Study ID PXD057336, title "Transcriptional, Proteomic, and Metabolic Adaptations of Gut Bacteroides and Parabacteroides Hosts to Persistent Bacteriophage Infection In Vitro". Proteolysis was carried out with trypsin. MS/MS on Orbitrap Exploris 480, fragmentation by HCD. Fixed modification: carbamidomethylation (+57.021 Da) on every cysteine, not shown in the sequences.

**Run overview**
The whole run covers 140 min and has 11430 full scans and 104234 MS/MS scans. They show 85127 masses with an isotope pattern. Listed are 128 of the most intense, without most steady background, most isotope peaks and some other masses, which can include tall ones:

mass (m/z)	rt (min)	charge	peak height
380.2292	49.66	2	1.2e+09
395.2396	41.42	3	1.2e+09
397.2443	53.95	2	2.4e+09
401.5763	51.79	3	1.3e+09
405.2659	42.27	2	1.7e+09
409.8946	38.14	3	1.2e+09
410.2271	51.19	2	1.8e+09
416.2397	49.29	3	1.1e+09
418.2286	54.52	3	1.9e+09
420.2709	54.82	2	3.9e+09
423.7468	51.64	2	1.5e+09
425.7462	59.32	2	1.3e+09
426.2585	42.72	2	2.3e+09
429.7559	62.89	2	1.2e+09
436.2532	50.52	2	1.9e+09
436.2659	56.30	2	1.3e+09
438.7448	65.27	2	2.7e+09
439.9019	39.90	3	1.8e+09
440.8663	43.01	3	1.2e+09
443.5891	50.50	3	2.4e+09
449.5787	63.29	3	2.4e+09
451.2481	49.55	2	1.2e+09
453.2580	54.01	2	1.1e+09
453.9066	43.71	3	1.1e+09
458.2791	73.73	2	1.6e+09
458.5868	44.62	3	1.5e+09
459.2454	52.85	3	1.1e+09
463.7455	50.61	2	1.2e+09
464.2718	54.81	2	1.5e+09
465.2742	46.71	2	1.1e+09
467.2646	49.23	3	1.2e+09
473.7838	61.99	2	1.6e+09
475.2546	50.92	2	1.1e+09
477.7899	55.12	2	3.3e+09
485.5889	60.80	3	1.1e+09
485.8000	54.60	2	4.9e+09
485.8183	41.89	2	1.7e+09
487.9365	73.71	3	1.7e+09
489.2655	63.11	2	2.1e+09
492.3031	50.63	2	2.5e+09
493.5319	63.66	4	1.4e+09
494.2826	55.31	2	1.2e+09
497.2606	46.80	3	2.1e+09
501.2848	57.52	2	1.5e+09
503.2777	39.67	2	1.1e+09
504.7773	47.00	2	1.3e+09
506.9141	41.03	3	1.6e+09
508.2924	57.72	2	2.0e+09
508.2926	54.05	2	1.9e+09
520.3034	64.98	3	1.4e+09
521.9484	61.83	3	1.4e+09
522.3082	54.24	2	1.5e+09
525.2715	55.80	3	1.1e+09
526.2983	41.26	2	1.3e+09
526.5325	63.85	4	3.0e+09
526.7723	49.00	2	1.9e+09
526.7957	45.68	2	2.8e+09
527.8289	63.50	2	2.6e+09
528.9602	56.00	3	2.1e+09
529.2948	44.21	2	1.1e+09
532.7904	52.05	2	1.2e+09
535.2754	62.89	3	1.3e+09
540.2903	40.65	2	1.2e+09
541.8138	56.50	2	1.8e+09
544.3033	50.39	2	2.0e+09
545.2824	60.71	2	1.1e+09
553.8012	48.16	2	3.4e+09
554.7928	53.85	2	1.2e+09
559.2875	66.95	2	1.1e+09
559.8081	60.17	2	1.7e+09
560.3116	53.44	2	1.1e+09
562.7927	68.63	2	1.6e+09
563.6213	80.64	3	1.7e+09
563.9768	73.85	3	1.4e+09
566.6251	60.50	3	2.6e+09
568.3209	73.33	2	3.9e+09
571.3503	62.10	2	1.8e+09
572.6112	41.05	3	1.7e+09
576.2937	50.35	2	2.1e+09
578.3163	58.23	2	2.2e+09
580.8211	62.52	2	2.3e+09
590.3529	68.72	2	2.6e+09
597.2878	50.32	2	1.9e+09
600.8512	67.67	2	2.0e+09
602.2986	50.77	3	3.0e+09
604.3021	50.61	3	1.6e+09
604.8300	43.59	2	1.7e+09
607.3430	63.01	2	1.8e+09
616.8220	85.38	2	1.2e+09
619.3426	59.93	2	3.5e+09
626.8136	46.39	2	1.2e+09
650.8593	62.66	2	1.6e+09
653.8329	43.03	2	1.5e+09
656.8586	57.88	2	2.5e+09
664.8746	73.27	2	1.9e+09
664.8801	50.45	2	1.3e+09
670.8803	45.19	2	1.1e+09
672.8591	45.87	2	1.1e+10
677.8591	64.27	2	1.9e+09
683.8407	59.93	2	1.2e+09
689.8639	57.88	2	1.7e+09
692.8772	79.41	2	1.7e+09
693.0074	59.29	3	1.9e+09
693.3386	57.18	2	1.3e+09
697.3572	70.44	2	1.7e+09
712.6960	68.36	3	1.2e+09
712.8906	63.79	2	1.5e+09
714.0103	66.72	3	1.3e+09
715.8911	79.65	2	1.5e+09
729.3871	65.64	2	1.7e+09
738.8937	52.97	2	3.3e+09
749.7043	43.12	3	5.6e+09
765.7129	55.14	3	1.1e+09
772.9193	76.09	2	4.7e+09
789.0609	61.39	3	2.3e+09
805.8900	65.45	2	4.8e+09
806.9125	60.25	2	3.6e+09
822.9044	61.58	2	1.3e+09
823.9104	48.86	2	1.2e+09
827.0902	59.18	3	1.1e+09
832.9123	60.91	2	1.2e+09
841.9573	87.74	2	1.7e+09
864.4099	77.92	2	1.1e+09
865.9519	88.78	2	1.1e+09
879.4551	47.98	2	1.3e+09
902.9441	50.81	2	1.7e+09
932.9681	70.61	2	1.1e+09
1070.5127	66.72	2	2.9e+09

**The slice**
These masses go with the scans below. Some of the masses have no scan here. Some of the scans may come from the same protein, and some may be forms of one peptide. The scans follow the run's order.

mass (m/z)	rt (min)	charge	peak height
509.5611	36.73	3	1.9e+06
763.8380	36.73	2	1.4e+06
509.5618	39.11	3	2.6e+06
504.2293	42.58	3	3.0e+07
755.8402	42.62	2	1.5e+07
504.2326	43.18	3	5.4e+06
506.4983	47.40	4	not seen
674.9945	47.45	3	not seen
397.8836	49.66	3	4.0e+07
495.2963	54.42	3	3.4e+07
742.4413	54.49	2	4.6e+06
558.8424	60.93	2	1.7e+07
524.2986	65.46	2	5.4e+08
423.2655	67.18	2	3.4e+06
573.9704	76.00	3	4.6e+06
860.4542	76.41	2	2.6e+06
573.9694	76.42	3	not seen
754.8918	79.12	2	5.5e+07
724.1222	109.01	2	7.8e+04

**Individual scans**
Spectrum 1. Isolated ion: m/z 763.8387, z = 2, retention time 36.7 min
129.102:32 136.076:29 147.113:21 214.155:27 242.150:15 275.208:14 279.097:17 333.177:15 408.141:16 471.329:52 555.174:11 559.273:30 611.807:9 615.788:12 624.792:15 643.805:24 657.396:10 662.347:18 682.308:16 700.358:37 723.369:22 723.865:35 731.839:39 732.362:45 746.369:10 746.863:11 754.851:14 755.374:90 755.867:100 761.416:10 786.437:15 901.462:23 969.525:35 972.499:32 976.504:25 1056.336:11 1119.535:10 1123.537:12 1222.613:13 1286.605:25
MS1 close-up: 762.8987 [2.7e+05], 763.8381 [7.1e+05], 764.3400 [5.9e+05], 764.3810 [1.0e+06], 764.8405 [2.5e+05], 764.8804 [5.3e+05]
Sequence: YDEM[+15.9949]ADEADPVKK
Chance of being right: 0.99
Source protein: Insulinase (Peptidase family M16) (BILFYP9_01162, A0A6N2SL58, Bacteroides intestinalis)
Peak identities:
129.102 32 y1-H2O
136.076 29 immonium Y
147.113 21 y1
214.155 27 n/a
242.150 15 n/a
275.208 14 y2
279.097 17 b2
333.177 15 n/a
408.141 16 b3
471.329 52 y4
555.174 11 b4
559.273 30 n/a
611.807 9 n/a
615.788 12 y11-H2O(2+)
624.792 15 y11(2+)
643.805 24 n/a
657.396 10 y6
662.347 18 n/a
682.308 16 y12(2+)
700.358 37 n/a
723.369 22 n/a
723.865 35 n/a
731.839 39 p-CH4SO(2+)
732.362 45 n/a
746.369 10 n/a
746.863 11 n/a
754.851 14 n/a
755.374 90 n/a
755.867 100 n/a
761.416 10 n/a
786.437 15 y7
901.462 23 y8
969.525 35 n/a
972.499 32 y9
976.504 25 n/a
1056.336 11 b9
1119.535 10 y10
1123.537 12 n/a
1222.613 13 n/a
1286.605 25 n/a
Further peaks fit a co-eluting peptide: QIYM[+15.9949]SQVSNKGEK, charge 2, m/z 764.38; its peaks: 242.150 = b2; 333.177 = y3; 662.347 = y6; 761.416 = y7; 976.504 = y9; 1123.537 = y10; 1286.605 = y11

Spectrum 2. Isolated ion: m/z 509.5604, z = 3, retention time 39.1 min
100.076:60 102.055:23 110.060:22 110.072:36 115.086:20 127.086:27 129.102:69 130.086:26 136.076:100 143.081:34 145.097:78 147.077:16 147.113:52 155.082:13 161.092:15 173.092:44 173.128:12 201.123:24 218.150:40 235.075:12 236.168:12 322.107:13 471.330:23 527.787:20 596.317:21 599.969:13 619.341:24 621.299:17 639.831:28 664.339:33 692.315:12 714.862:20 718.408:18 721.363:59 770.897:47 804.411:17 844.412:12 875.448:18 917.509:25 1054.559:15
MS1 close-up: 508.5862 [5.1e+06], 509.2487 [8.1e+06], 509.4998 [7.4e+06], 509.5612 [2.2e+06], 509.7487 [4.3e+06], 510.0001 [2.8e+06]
Sequence: YDEM[+15.9949]ADEADPVKK
Chance of being right: 0.60
Source protein: Insulinase (Peptidase family M16) (BILFYP9_01162, A0A6N2SL58, Bacteroides intestinalis), if the peptide is right
Peak identities:
100.076 60 n/a
102.055 23 immonium E
110.060 22 n/a
110.072 36 n/a
115.086 20 n/a
127.086 27 n/a
129.102 69 y1-H2O
130.086 26 y1-NH3
136.076 100 immonium Y
143.081 34 n/a
145.097 78 n/a
147.077 16 n/a
147.113 52 y1
155.082 13 n/a
161.092 15 n/a
173.092 44 n/a
173.128 12 n/a
201.123 24 n/a
218.150 40 n/a
235.075 12 n/a
236.168 12 y4(2+)
322.107 13 n/a
471.330 23 y4
527.787 20 n/a
596.317 21 n/a
599.969 13 n/a
619.341 24 n/a
621.299 17 n/a
639.831 28 n/a
664.339 33 n/a
692.315 12 n/a
714.862 20 n/a
718.408 18 n/a
721.363 59 n/a
770.897 47 n/a
804.411 17 n/a
844.412 12 n/a
875.448 18 n/a
917.509 25 n/a
1054.559 15 n/a
Further peaks fit a co-eluting peptide: ATSSM[+15.9949]VYSHHAQVSNSIAK, charge 4, m/z 509.25; its peaks: 173.092 = b2; 218.150 = y2; 619.341 = y6; 718.408 = y7; 917.509 = y9; 1054.559 = y10

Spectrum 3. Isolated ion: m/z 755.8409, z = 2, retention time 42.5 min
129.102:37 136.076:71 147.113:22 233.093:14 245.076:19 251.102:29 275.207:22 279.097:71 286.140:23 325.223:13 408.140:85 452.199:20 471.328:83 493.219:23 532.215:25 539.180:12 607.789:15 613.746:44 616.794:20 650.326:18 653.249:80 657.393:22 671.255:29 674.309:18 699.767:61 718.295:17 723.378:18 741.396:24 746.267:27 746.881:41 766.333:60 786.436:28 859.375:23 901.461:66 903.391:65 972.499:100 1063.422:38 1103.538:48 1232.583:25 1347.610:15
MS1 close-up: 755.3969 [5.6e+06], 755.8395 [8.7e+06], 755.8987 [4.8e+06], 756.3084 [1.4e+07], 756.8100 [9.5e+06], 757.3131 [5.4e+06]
Relative to scan 1, the neutral mass is about 16.00 Da lighter. Recurring here: scan 1's b3, y1, y2, y4, y6, y7, y8 and y9. Moved by the same mass, divided by the ion's charge: scan 1's b4 to 539.180, y10 to 1103.538, y11(2+) to 616.794, y12(2+) to 674.309.
Sequence: YDEMADEADPVKK
Chance of being right: 0.99
Source protein: Insulinase (Peptidase family M16) (BILFYP9_01162, A0A6N2SL58, Bacteroides intestinalis)
Peak identities:
129.102 37 y1-H2O
136.076 71 immonium Y
147.113 22 y1
233.093 14 n/a
245.076 19 internal-DE
251.102 29 a2
275.207 22 y2
279.097 71 b2
286.140 23 n/a
325.223 13 internal-PVK
408.140 85 b3
452.199 20 n/a
471.328 83 y4
493.219 23 n/a
532.215 25 n/a
539.180 12 b4
607.789 15 y11-H2O(2+)
613.746 44 n/a
616.794 20 y11(2+)
650.326 18 n/a
653.249 80 n/a
657.393 22 y6
671.255 29 n/a
674.309 18 y12(2+)
699.767 61 n/a
718.295 17 n/a
723.378 18 n/a
741.396 24 n/a
746.267 27 n/a
746.881 41 n/a
766.333 60 n/a
786.436 28 y7
859.375 23 n/a
901.461 66 y8
903.391 65 n/a
972.499 100 y9
1063.422 38 n/a
1103.538 48 y10
1232.583 25 y11
1347.610 15 y12
Further peaks fit a co-eluting peptide: IGDYCHICGTCR, charge 2, m/z 756.31; its peaks: 286.140 = b3; 493.219 = y4; 653.249 = y5; 766.333 = y6; 859.375 = b7; 903.391 = y7; 1063.422 = y8

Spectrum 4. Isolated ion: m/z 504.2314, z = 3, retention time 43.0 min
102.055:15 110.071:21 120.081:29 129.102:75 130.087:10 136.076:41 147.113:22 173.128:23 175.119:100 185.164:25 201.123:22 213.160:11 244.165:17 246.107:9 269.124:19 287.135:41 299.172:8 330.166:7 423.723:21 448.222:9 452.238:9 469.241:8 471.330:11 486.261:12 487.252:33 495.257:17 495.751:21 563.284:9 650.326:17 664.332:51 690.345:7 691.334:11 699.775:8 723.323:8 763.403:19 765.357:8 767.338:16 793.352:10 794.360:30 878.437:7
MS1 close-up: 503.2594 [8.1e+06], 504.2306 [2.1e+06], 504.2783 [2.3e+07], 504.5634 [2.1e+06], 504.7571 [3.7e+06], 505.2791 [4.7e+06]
Sequence: YDEMADEADPVKK
Chance of being right: 0.60
Source protein: Insulinase (Peptidase family M16) (BILFYP9_01162, A0A6N2SL58, Bacteroides intestinalis), if the peptide is right
Peak identities:
102.055 15 immonium E
110.071 21 n/a
120.081 29 n/a
129.102 75 y1-H2O
130.087 10 y1-NH3
136.076 41 immonium Y
147.113 22 y1
173.128 23 n/a
175.119 100 n/a
185.164 25 n/a
201.123 22 n/a
213.160 11 n/a
244.165 17 n/a
246.107 9 n/a
269.124 19 n/a
287.135 41 n/a
299.172 8 n/a
330.166 7 n/a
423.723 21 n/a
448.222 9 n/a
452.238 9 n/a
469.241 8 n/a
471.330 11 y4
486.261 12 n/a
487.252 33 n/a
495.257 17 n/a
495.751 21 n/a
563.284 9 n/a
650.326 17 n/a
664.332 51 n/a
690.345 7 n/a
691.334 11 n/a
699.775 8 n/a
723.323 8 n/a
763.403 19 n/a
765.357 8 n/a
767.338 16 n/a
793.352 10 n/a
794.360 30 n/a
878.437 7 n/a

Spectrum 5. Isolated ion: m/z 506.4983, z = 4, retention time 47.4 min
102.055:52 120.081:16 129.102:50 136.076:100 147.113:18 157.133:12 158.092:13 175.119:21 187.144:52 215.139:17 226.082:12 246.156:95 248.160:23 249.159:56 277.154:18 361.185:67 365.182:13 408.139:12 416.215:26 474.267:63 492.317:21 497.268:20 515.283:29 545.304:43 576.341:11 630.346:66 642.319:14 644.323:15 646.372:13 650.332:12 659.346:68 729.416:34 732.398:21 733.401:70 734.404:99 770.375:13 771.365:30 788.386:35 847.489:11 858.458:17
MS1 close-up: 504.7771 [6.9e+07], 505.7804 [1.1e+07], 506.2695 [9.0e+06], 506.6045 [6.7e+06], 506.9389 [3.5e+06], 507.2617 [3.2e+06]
Sequence: YDEMADEADPVKKEAIAK
Chance of being right: 0.30
Next best: YDEMADEADPVKKEALAK (0.30)
These differ only by I and L, which have the same mass.
Source protein: Insulinase (Peptidase family M16) (BILFYP9_01162, A0A6N2SL58, Bacteroides intestinalis), if the peptide is right
Peak identities for the first candidate:
102.055 52 immonium E
120.081 16 n/a
129.102 50 y1-H2O
136.076 100 immonium Y
147.113 18 y1
157.133 12 n/a
158.092 13 n/a
175.119 21 n/a
187.144 52 n/a
215.139 17 n/a
226.082 12 n/a
246.156 95 n/a
248.160 23 n/a
249.159 56 n/a
277.154 18 n/a
361.185 67 n/a
365.182 13 n/a
408.139 12 b3
416.215 26 n/a
474.267 63 n/a
492.317 21 y9(2+)
497.268 20 n/a
515.283 29 n/a
545.304 43 n/a
576.341 11 y11-H2O(2+)
630.346 66 n/a
642.319 14 n/a
644.323 15 n/a
646.372 13 n/a
650.332 12 n/a
659.346 68 n/a
729.416 34 n/a
732.398 21 n/a
733.401 70 n/a
734.404 99 n/a
770.375 13 n/a
771.365 30 n/a
788.386 35 n/a
847.489 11 n/a
858.458 17 n/a
Further peaks fit a co-eluting peptide: TIKSEAVENAIDAR, charge 3, m/z 506.27; its peaks: 175.119 = y1; 215.139 = b2; 246.156 = y2; 361.185 = y3; 474.267 = y4; 545.304 = y5; 630.346 = b6; 659.346 = y6; 729.416 = b7; 788.386 = y7; 858.458 = b8

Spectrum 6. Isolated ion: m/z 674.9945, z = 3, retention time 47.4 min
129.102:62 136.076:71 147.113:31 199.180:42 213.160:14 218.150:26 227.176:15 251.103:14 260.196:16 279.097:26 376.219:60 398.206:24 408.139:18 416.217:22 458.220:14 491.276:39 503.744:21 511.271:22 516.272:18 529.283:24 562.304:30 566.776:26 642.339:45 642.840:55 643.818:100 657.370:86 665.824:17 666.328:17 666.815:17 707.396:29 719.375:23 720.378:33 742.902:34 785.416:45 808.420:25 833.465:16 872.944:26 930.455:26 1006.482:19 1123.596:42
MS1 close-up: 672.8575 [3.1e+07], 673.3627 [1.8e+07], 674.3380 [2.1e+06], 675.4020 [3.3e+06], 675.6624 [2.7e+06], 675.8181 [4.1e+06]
Sequence: YDEMADEADPVKKEAIAK
Chance of being right: 0.45
Next best: YDEMADEADPVKKEALAK (0.45)
These differ only by I and L, which have the same mass.
Source protein: Insulinase (Peptidase family M16) (BILFYP9_01162, A0A6N2SL58, Bacteroides intestinalis)
Peak identities for the first candidate:
129.102 62 y1-H2O
136.076 71 immonium Y
147.113 31 y1
199.180 42 n/a
213.160 14 n/a
218.150 26 y2
227.176 15 n/a
251.103 14 a2
260.196 16 n/a
279.097 26 b2
376.219 60 n/a
398.206 24 n/a
408.139 18 b3
416.217 22 n/a
458.220 14 n/a
491.276 39 n/a
503.744 21 n/a
511.271 22 n/a
516.272 18 n/a
529.283 24 n/a
562.304 30 n/a
566.776 26 n/a
642.339 45 n/a
642.840 55 n/a
643.818 100 n/a
657.370 86 n/a
665.824 17 n/a
666.328 17 n/a
666.815 17 n/a
707.396 29 n/a
719.375 23 n/a
720.378 33 n/a
742.902 34 y14(2+)
785.416 45 n/a
808.420 25 y15(2+)
833.465 16 n/a
872.944 26 y16(2+)
930.455 26 y17(2+)
1006.482 19 n/a
1123.596 42 n/a

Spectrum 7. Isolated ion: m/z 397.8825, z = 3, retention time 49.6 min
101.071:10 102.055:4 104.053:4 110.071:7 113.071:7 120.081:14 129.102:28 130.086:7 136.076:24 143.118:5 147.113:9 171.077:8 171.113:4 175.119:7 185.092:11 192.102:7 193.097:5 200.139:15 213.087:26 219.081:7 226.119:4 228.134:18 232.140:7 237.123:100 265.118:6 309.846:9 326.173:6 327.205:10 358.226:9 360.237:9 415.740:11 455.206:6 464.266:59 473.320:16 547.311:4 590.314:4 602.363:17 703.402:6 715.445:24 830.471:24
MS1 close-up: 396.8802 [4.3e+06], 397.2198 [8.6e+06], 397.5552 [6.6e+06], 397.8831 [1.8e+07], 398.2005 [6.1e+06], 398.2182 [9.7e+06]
Sequence: TYPDLEIKGR
Chance of being right: 0.99
Source protein: Insulinase (Peptidase family M16) (BILFYP9_01162, A0A6N2SL58, Bacteroides intestinalis)
Peak identities:
101.071 10 n/a
102.055 4 immonium E
104.053 4 n/a
110.071 7 n/a
113.071 7 n/a
120.081 14 n/a
129.102 28 n/a
130.086 7 n/a
136.076 24 immonium Y
143.118 5 n/a
147.113 9 n/a
171.077 8 n/a
171.113 4 n/a
175.119 7 y1
185.092 11 internal-PD-CO
192.102 7 n/a
193.097 5 n/a
200.139 15 n/a
213.087 26 internal-PD
219.081 7 n/a
226.119 4 n/a
228.134 18 n/a
232.140 7 y2
237.123 100 a2
265.118 6 b2
309.846 9 y8(3+)
326.173 6 internal-PDL
327.205 10 n/a
358.226 9 y6(2+)
360.237 9 y3
415.740 11 y7(2+)
455.206 6 n/a
464.266 59 y8(2+)
473.320 16 y4
547.311 4 n/a
590.314 4 n/a
602.363 17 y5
703.402 6 n/a
715.445 24 y6
830.471 24 y7

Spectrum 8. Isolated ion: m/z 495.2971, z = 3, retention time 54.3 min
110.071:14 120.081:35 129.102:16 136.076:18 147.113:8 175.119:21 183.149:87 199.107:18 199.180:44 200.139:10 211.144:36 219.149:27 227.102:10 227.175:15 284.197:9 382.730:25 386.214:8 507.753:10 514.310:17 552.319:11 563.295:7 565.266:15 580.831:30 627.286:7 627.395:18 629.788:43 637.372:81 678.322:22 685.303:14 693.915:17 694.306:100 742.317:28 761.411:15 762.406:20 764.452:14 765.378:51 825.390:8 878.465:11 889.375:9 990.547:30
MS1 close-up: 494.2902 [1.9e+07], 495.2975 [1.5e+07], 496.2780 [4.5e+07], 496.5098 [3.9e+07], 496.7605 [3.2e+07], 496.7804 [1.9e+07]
Sequence: PIIGLPEHLKNPR
Chance of being right: 0.99
Source protein: Insulinase (Peptidase family M16) (BILFYP9_01162, A0A6N2SL58, Bacteroides intestinalis)
Peak identities:
110.071 14 immonium H
120.081 35 n/a
129.102 16 n/a
136.076 18 n/a
147.113 8 n/a
175.119 21 y1
183.149 87 a2
199.107 18 internal-PE-CO
199.180 44 internal-II-CO
200.139 10 n/a
211.144 36 b2
219.149 27 n/a
227.102 10 internal-PE
227.175 15 internal-II
284.197 9 internal-IIG
382.730 25 y6(2+)
386.214 8 y3
507.753 10 n/a
514.310 17 y4
552.319 11 y9(2+)
563.295 7 n/a
565.266 15 n/a
580.831 30 y10(2+)
627.286 7 n/a
627.395 18 y5
629.788 43 n/a
637.372 81 y11(2+)
678.322 22 n/a
685.303 14 n/a
693.915 17 y12(2+)
694.306 100 n/a
742.317 28 n/a
761.411 15 n/a
762.406 20 n/a
764.452 14 y6
765.378 51 n/a
825.390 8 n/a
878.465 11 n/a
889.375 9 n/a
990.547 30 y8

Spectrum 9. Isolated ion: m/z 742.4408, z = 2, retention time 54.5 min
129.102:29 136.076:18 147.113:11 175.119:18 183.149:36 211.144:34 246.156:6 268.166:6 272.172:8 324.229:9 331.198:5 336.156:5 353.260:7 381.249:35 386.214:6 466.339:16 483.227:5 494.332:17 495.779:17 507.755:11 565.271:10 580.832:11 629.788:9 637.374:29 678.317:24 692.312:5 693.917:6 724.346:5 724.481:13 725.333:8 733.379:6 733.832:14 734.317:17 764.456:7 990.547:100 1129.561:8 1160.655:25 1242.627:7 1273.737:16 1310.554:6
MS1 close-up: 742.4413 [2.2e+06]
The same neutral mass as scan 8, at another charge and at about the same time. Recurring here: scan 8's b2, y1, y3, y6, y8, y10(2+), y11(2+) and y12(2+).
Sequence: PIIGLPEHLKNPR
Chance of being right: 0.99
Source protein: Insulinase (Peptidase family M16) (BILFYP9_01162, A0A6N2SL58, Bacteroides intestinalis)
Peak identities:
129.102 29 n/a
136.076 18 n/a
147.113 11 n/a
175.119 18 y1
183.149 36 a2
211.144 34 b2
246.156 6 n/a
268.166 6 internal-GLP
272.172 8 y2
324.229 9 b3
331.198 5 n/a
336.156 5 n/a
353.260 7 n/a
381.249 35 b4
386.214 6 y3
466.339 16 a5
483.227 5 n/a
494.332 17 b5
495.779 17 y8(2+)
507.755 11 n/a
565.271 10 n/a
580.832 11 y10(2+)
629.788 9 n/a
637.374 29 y11(2+)
678.317 24 n/a
692.312 5 n/a
693.917 6 y12(2+)
724.346 5 n/a
724.481 13 n/a
725.333 8 n/a
733.379 6 n/a
733.832 14 n/a
734.317 17 n/a
764.456 7 y6
990.547 100 y8
1129.561 8 n/a
1160.655 25 y10
1242.627 7 n/a
1273.737 16 y11
1310.554 6 n/a

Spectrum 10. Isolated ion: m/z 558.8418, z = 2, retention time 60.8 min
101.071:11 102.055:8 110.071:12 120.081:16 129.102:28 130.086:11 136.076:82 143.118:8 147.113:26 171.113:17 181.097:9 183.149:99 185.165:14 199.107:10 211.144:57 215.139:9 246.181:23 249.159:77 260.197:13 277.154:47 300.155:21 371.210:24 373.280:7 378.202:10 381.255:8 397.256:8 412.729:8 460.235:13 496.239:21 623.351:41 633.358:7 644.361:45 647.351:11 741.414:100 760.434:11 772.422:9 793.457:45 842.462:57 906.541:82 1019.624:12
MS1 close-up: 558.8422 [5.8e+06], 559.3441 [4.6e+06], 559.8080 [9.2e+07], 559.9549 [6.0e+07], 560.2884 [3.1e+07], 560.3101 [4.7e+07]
Relative to scan 9, this peptide measures about 367.20 Da lighter. Shared peaks include scan 9's b2. Shifted by that mass: scan 9's y6 to 397.256 (y3 here), y8 to 623.351 (y5 here), y10 to 793.457 (y7 here), y11 to 906.541 (y8 here).
Sequence: PIIGLPEHLK
Chance of being right: 0.99
Source protein: Insulinase (Peptidase family M16) (BILFYP9_01162, A0A6N2SL58, Bacteroides intestinalis)
Peak identities:
101.071 11 n/a
102.055 8 immonium E
110.071 12 immonium H
120.081 16 n/a
129.102 28 y1-H2O
130.086 11 y1-NH3
136.076 82 n/a
143.118 8 n/a
147.113 26 y1
171.113 17 n/a
181.097 9 n/a
183.149 99 a2
185.165 14 n/a
199.107 10 n/a
211.144 57 b2
215.139 9 n/a
246.181 23 n/a
249.159 77 n/a
260.197 13 y2
277.154 47 n/a
300.155 21 n/a
371.210 24 n/a
373.280 7 n/a
378.202 10 n/a
381.255 8 n/a
397.256 8 y3
412.729 8 n/a
460.235 13 n/a
496.239 21 n/a
623.351 41 y5
633.358 7 n/a
644.361 45 n/a
647.351 11 n/a
741.414 100 n/a
760.434 11 n/a
772.422 9 n/a
793.457 45 y7
842.462 57 n/a
906.541 82 y8
1019.624 12 y9

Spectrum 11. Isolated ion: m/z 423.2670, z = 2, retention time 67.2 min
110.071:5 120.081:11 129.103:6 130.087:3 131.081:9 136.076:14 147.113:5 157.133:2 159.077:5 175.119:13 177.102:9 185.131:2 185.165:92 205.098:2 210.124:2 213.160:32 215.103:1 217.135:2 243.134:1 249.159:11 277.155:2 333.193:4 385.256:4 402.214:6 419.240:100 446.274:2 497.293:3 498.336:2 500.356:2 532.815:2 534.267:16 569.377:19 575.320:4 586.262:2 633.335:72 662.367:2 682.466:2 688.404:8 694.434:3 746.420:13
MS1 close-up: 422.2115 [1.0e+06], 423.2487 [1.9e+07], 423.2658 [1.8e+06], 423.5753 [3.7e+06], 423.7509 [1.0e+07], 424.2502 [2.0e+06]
Sequence: YIAIPLR
Chance of being right: 0.90
Source protein: Radical SAM protein (DWX27_05130, A0AAQ0LQZ3, Bacteroides intestinalis)
Peak identities:
110.071 5 n/a
120.081 11 n/a
129.103 6 n/a
130.087 3 n/a
131.081 9 n/a
136.076 14 immonium Y
147.113 5 n/a
157.133 2 n/a
159.077 5 n/a
175.119 13 y1
177.102 9 n/a
185.131 2 n/a
185.165 92 n/a
205.098 2 n/a
210.124 2 n/a
213.160 32 n/a
215.103 1 n/a
217.135 2 n/a
243.134 1 n/a
249.159 11 a2
277.155 2 b2
333.193 4 n/a
385.256 4 y3
402.214 6 n/a
419.240 100 n/a
446.274 2 n/a
497.293 3 n/a
498.336 2 y4
500.356 2 n/a
532.815 2 n/a
534.267 16 n/a
569.377 19 y5
575.320 4 n/a
586.262 2 n/a
633.335 72 n/a
662.367 2 n/a
682.466 2 y6
688.404 8 n/a
694.434 3 n/a
746.420 13 n/a
Further peaks fit a co-eluting peptide: VIVDPFR, charge 2, m/z 423.25; its peaks: 213.160 = b2; 419.240 = y3; 534.267 = y4; 633.335 = y5; 746.420 = y6

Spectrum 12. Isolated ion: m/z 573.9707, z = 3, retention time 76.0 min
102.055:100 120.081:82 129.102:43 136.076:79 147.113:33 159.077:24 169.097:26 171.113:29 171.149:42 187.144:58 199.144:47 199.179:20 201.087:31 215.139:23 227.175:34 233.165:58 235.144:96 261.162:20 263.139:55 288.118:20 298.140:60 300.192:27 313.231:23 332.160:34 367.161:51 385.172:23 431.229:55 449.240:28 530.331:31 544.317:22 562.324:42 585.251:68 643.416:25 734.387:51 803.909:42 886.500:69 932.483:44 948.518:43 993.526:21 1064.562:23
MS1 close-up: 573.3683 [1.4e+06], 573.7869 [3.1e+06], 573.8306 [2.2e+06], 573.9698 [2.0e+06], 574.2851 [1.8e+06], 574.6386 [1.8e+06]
Sequence: IGALDWATEKPLYDK
Chance of being right: 0.65
Next best: IGALDWATEKPIYDK (0.20)
These differ only by I and L, which have the same mass.
Source protein: Insulinase (Peptidase family M16) (BILFYP9_01162, A0A6N2SL58, Bacteroides intestinalis)
Peak identities for the first candidate:
102.055 100 immonium E
120.081 82 n/a
129.102 43 y1-H2O
136.076 79 immonium Y
147.113 33 y1
159.077 24 n/a
169.097 26 n/a
171.113 29 b2
171.149 42 n/a
187.144 58 n/a
199.144 47 n/a
199.179 20 n/a
201.087 31 n/a
215.139 23 n/a
227.175 34 n/a
233.165 58 n/a
235.144 96 n/a
261.162 20 n/a
263.139 55 n/a
288.118 20 n/a
298.140 60 n/a
300.192 27 n/a
313.231 23 n/a
332.160 34 n/a
367.161 51 n/a
385.172 23 n/a
431.229 55 n/a
449.240 28 n/a
530.331 31 n/a
544.317 22 n/a
562.324 42 n/a
585.251 68 n/a
643.416 25 n/a
734.387 51 n/a
803.909 42 y14(2+)
886.500 69 n/a
932.483 44 n/a
948.518 43 n/a
993.526 21 y8
1064.562 23 y9

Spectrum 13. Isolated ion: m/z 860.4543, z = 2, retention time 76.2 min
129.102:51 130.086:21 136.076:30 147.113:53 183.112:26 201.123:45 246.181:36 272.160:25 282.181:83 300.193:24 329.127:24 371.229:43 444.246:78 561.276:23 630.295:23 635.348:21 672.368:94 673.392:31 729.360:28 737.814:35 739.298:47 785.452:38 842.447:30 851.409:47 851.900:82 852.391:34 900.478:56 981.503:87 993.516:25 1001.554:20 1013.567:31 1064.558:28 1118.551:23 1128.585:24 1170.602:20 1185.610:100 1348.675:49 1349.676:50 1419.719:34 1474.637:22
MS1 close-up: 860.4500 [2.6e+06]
Sequence: VTVAYGDIDLPANATAK with an M+1 precursor
Chance of being right: 0.90
Source protein: 2-oxoglutarate carboxylase large subunit (cfiA, A0A6N2TGH1, Bacteroides intestinalis)
Peak identities:
129.102 51 y1-H2O
130.086 21 y1-NH3
136.076 30 immonium Y
147.113 53 y1
183.112 26 b2-H2O
201.123 45 b2
246.181 36 n/a
272.160 25 internal-TVA
282.181 83 b3-H2O
300.193 24 b3
329.127 24 n/a
371.229 43 b4
444.246 78 n/a
561.276 23 n/a
630.295 23 n/a
635.348 21 n/a
672.368 94 y7
673.392 31 n/a
729.360 28 n/a
737.814 35 n/a
739.298 47 n/a
785.452 38 y8
842.447 30 n/a
851.409 47 n/a
851.900 82 n/a
852.391 34 n/a
900.478 56 y9
981.503 87 n/a
993.516 25 n/a
1001.554 20 n/a
1013.567 31 y10
1064.558 28 n/a
1118.551 23 n/a
1128.585 24 y11
1170.602 20 n/a
1185.610 100 y12
1348.675 49 y13
1349.676 50 y13 M+1
1419.719 34 y14
1474.637 22 n/a

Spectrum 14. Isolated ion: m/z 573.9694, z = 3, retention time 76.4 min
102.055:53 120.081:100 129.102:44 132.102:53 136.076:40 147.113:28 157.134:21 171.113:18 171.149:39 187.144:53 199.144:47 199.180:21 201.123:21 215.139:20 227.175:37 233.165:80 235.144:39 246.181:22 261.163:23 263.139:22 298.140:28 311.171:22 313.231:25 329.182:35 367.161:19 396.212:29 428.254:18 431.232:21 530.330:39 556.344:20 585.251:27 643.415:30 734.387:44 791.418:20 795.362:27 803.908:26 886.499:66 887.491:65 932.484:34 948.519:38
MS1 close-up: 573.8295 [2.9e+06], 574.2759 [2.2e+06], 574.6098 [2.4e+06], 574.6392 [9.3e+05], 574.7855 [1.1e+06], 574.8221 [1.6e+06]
Sequence: IGALDWATEKPLYDK
Chance of being right: 0.45
Next best: IGALDWATEKPIYDK (0.15)
These differ only by I and L, which have the same mass.
Source protein: Insulinase (Peptidase family M16) (BILFYP9_01162, A0A6N2SL58, Bacteroides intestinalis), if the peptide is right
Peak identities for the first candidate:
102.055 53 immonium E
120.081 100 n/a
129.102 44 y1-H2O
132.102 53 n/a
136.076 40 immonium Y
147.113 28 y1
157.134 21 n/a
171.113 18 b2
171.149 39 n/a
187.144 53 n/a
199.144 47 n/a
199.180 21 n/a
201.123 21 n/a
215.139 20 n/a
227.175 37 n/a
233.165 80 n/a
235.144 39 n/a
246.181 22 n/a
261.163 23 n/a
263.139 22 n/a
298.140 28 n/a
311.171 22 n/a
313.231 25 n/a
329.182 35 n/a
367.161 19 n/a
396.212 29 n/a
428.254 18 n/a
431.232 21 n/a
530.330 39 n/a
556.344 20 n/a
585.251 27 n/a
643.415 30 n/a
734.387 44 n/a
791.418 20 n/a
795.362 27 n/a
803.908 26 y14(2+)
886.499 66 n/a
887.491 65 n/a
932.484 34 n/a
948.519 38 n/a

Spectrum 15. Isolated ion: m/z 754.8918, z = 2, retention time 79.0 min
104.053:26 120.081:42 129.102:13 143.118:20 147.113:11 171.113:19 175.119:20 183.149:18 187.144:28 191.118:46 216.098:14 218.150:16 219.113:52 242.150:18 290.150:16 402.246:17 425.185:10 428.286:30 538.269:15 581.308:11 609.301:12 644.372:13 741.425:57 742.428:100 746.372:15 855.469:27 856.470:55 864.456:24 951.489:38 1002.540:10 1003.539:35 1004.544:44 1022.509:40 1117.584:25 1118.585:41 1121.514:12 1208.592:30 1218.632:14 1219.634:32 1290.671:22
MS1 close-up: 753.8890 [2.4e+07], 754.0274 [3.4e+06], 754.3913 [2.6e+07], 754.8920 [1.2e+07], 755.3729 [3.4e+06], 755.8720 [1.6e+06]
Sequence: unidentified
A peptide near this m/z would explain some peaks: AFATNFNPEINIR, charge 2, m/z 753.89; its peaks: 175.119 = y1; 219.113 = b2; 290.150 = b3; 402.246 = y3; 644.372 = y5; 741.425 = y6; 855.469 = y7; 1002.540 = y8

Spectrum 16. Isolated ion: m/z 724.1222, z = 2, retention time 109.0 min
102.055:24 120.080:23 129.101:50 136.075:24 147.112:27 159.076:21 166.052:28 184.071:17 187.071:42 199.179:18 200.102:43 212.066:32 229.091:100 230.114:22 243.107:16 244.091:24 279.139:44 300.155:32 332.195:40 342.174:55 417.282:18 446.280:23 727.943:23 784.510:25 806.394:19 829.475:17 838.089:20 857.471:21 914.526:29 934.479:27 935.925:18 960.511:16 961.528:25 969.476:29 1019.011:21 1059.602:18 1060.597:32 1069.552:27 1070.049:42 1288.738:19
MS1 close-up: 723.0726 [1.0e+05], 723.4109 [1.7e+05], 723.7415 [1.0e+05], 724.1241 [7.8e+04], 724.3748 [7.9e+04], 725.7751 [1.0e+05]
Sequence: unidentified

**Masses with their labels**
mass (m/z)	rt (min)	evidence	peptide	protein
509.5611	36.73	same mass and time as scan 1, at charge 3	YDEM[+15.9949]ADEADPVKK	Insulinase (Peptidase family M16) (A0A6N2SL58)
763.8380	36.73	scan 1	YDEM[+15.9949]ADEADPVKK	Insulinase (Peptidase family M16) (A0A6N2SL58)
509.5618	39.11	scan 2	YDEM[+15.9949]ADEADPVKK (uncertain)	Insulinase (Peptidase family M16) (A0A6N2SL58), if the peptide is right
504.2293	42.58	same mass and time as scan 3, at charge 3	YDEMADEADPVKK	Insulinase (Peptidase family M16) (A0A6N2SL58)
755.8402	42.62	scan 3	YDEMADEADPVKK	Insulinase (Peptidase family M16) (A0A6N2SL58)
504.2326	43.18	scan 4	YDEMADEADPVKK (uncertain)	Insulinase (Peptidase family M16) (A0A6N2SL58), if the peptide is right
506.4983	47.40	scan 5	YDEMADEADPVKKEAIAK (only a guess)	Insulinase (Peptidase family M16) (A0A6N2SL58), if the peptide is right
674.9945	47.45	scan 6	YDEMADEADPVKKEAIAK (I or L uncertain)	Insulinase (Peptidase family M16) (A0A6N2SL58)
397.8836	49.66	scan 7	TYPDLEIKGR	Insulinase (Peptidase family M16) (A0A6N2SL58)
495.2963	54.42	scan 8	PIIGLPEHLKNPR	Insulinase (Peptidase family M16) (A0A6N2SL58)
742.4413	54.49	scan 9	PIIGLPEHLKNPR	Insulinase (Peptidase family M16) (A0A6N2SL58)
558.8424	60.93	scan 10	PIIGLPEHLK	Insulinase (Peptidase family M16) (A0A6N2SL58)
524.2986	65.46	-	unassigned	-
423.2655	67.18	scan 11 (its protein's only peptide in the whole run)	YIAIPLR	Radical SAM protein (A0AAQ0LQZ3) (rests on one peptide)
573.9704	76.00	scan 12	IGALDWATEKPLYDK (I or L uncertain)	Insulinase (Peptidase family M16) (A0A6N2SL58)
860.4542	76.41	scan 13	VTVAYGDIDLPANATAK with an M+1 precursor	cfiA
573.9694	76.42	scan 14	IGALDWATEKPLYDK (only a guess)	Insulinase (Peptidase family M16) (A0A6N2SL58), if the peptide is right
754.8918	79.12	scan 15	unassigned	-
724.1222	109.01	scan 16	unassigned	-

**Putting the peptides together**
- Scans 1, 3, 6, 7, 8, 9, 10 and 12: 6 peptides of Insulinase (Peptidase family M16) (BILFYP9_01162, A0A6N2SL58, Bacteroides intestinalis). These scans cover residues 82-96, 101-118, 226-238 and 289-298 of its 966 residues. Scans 2, 4, 5 and 14 may belong here too.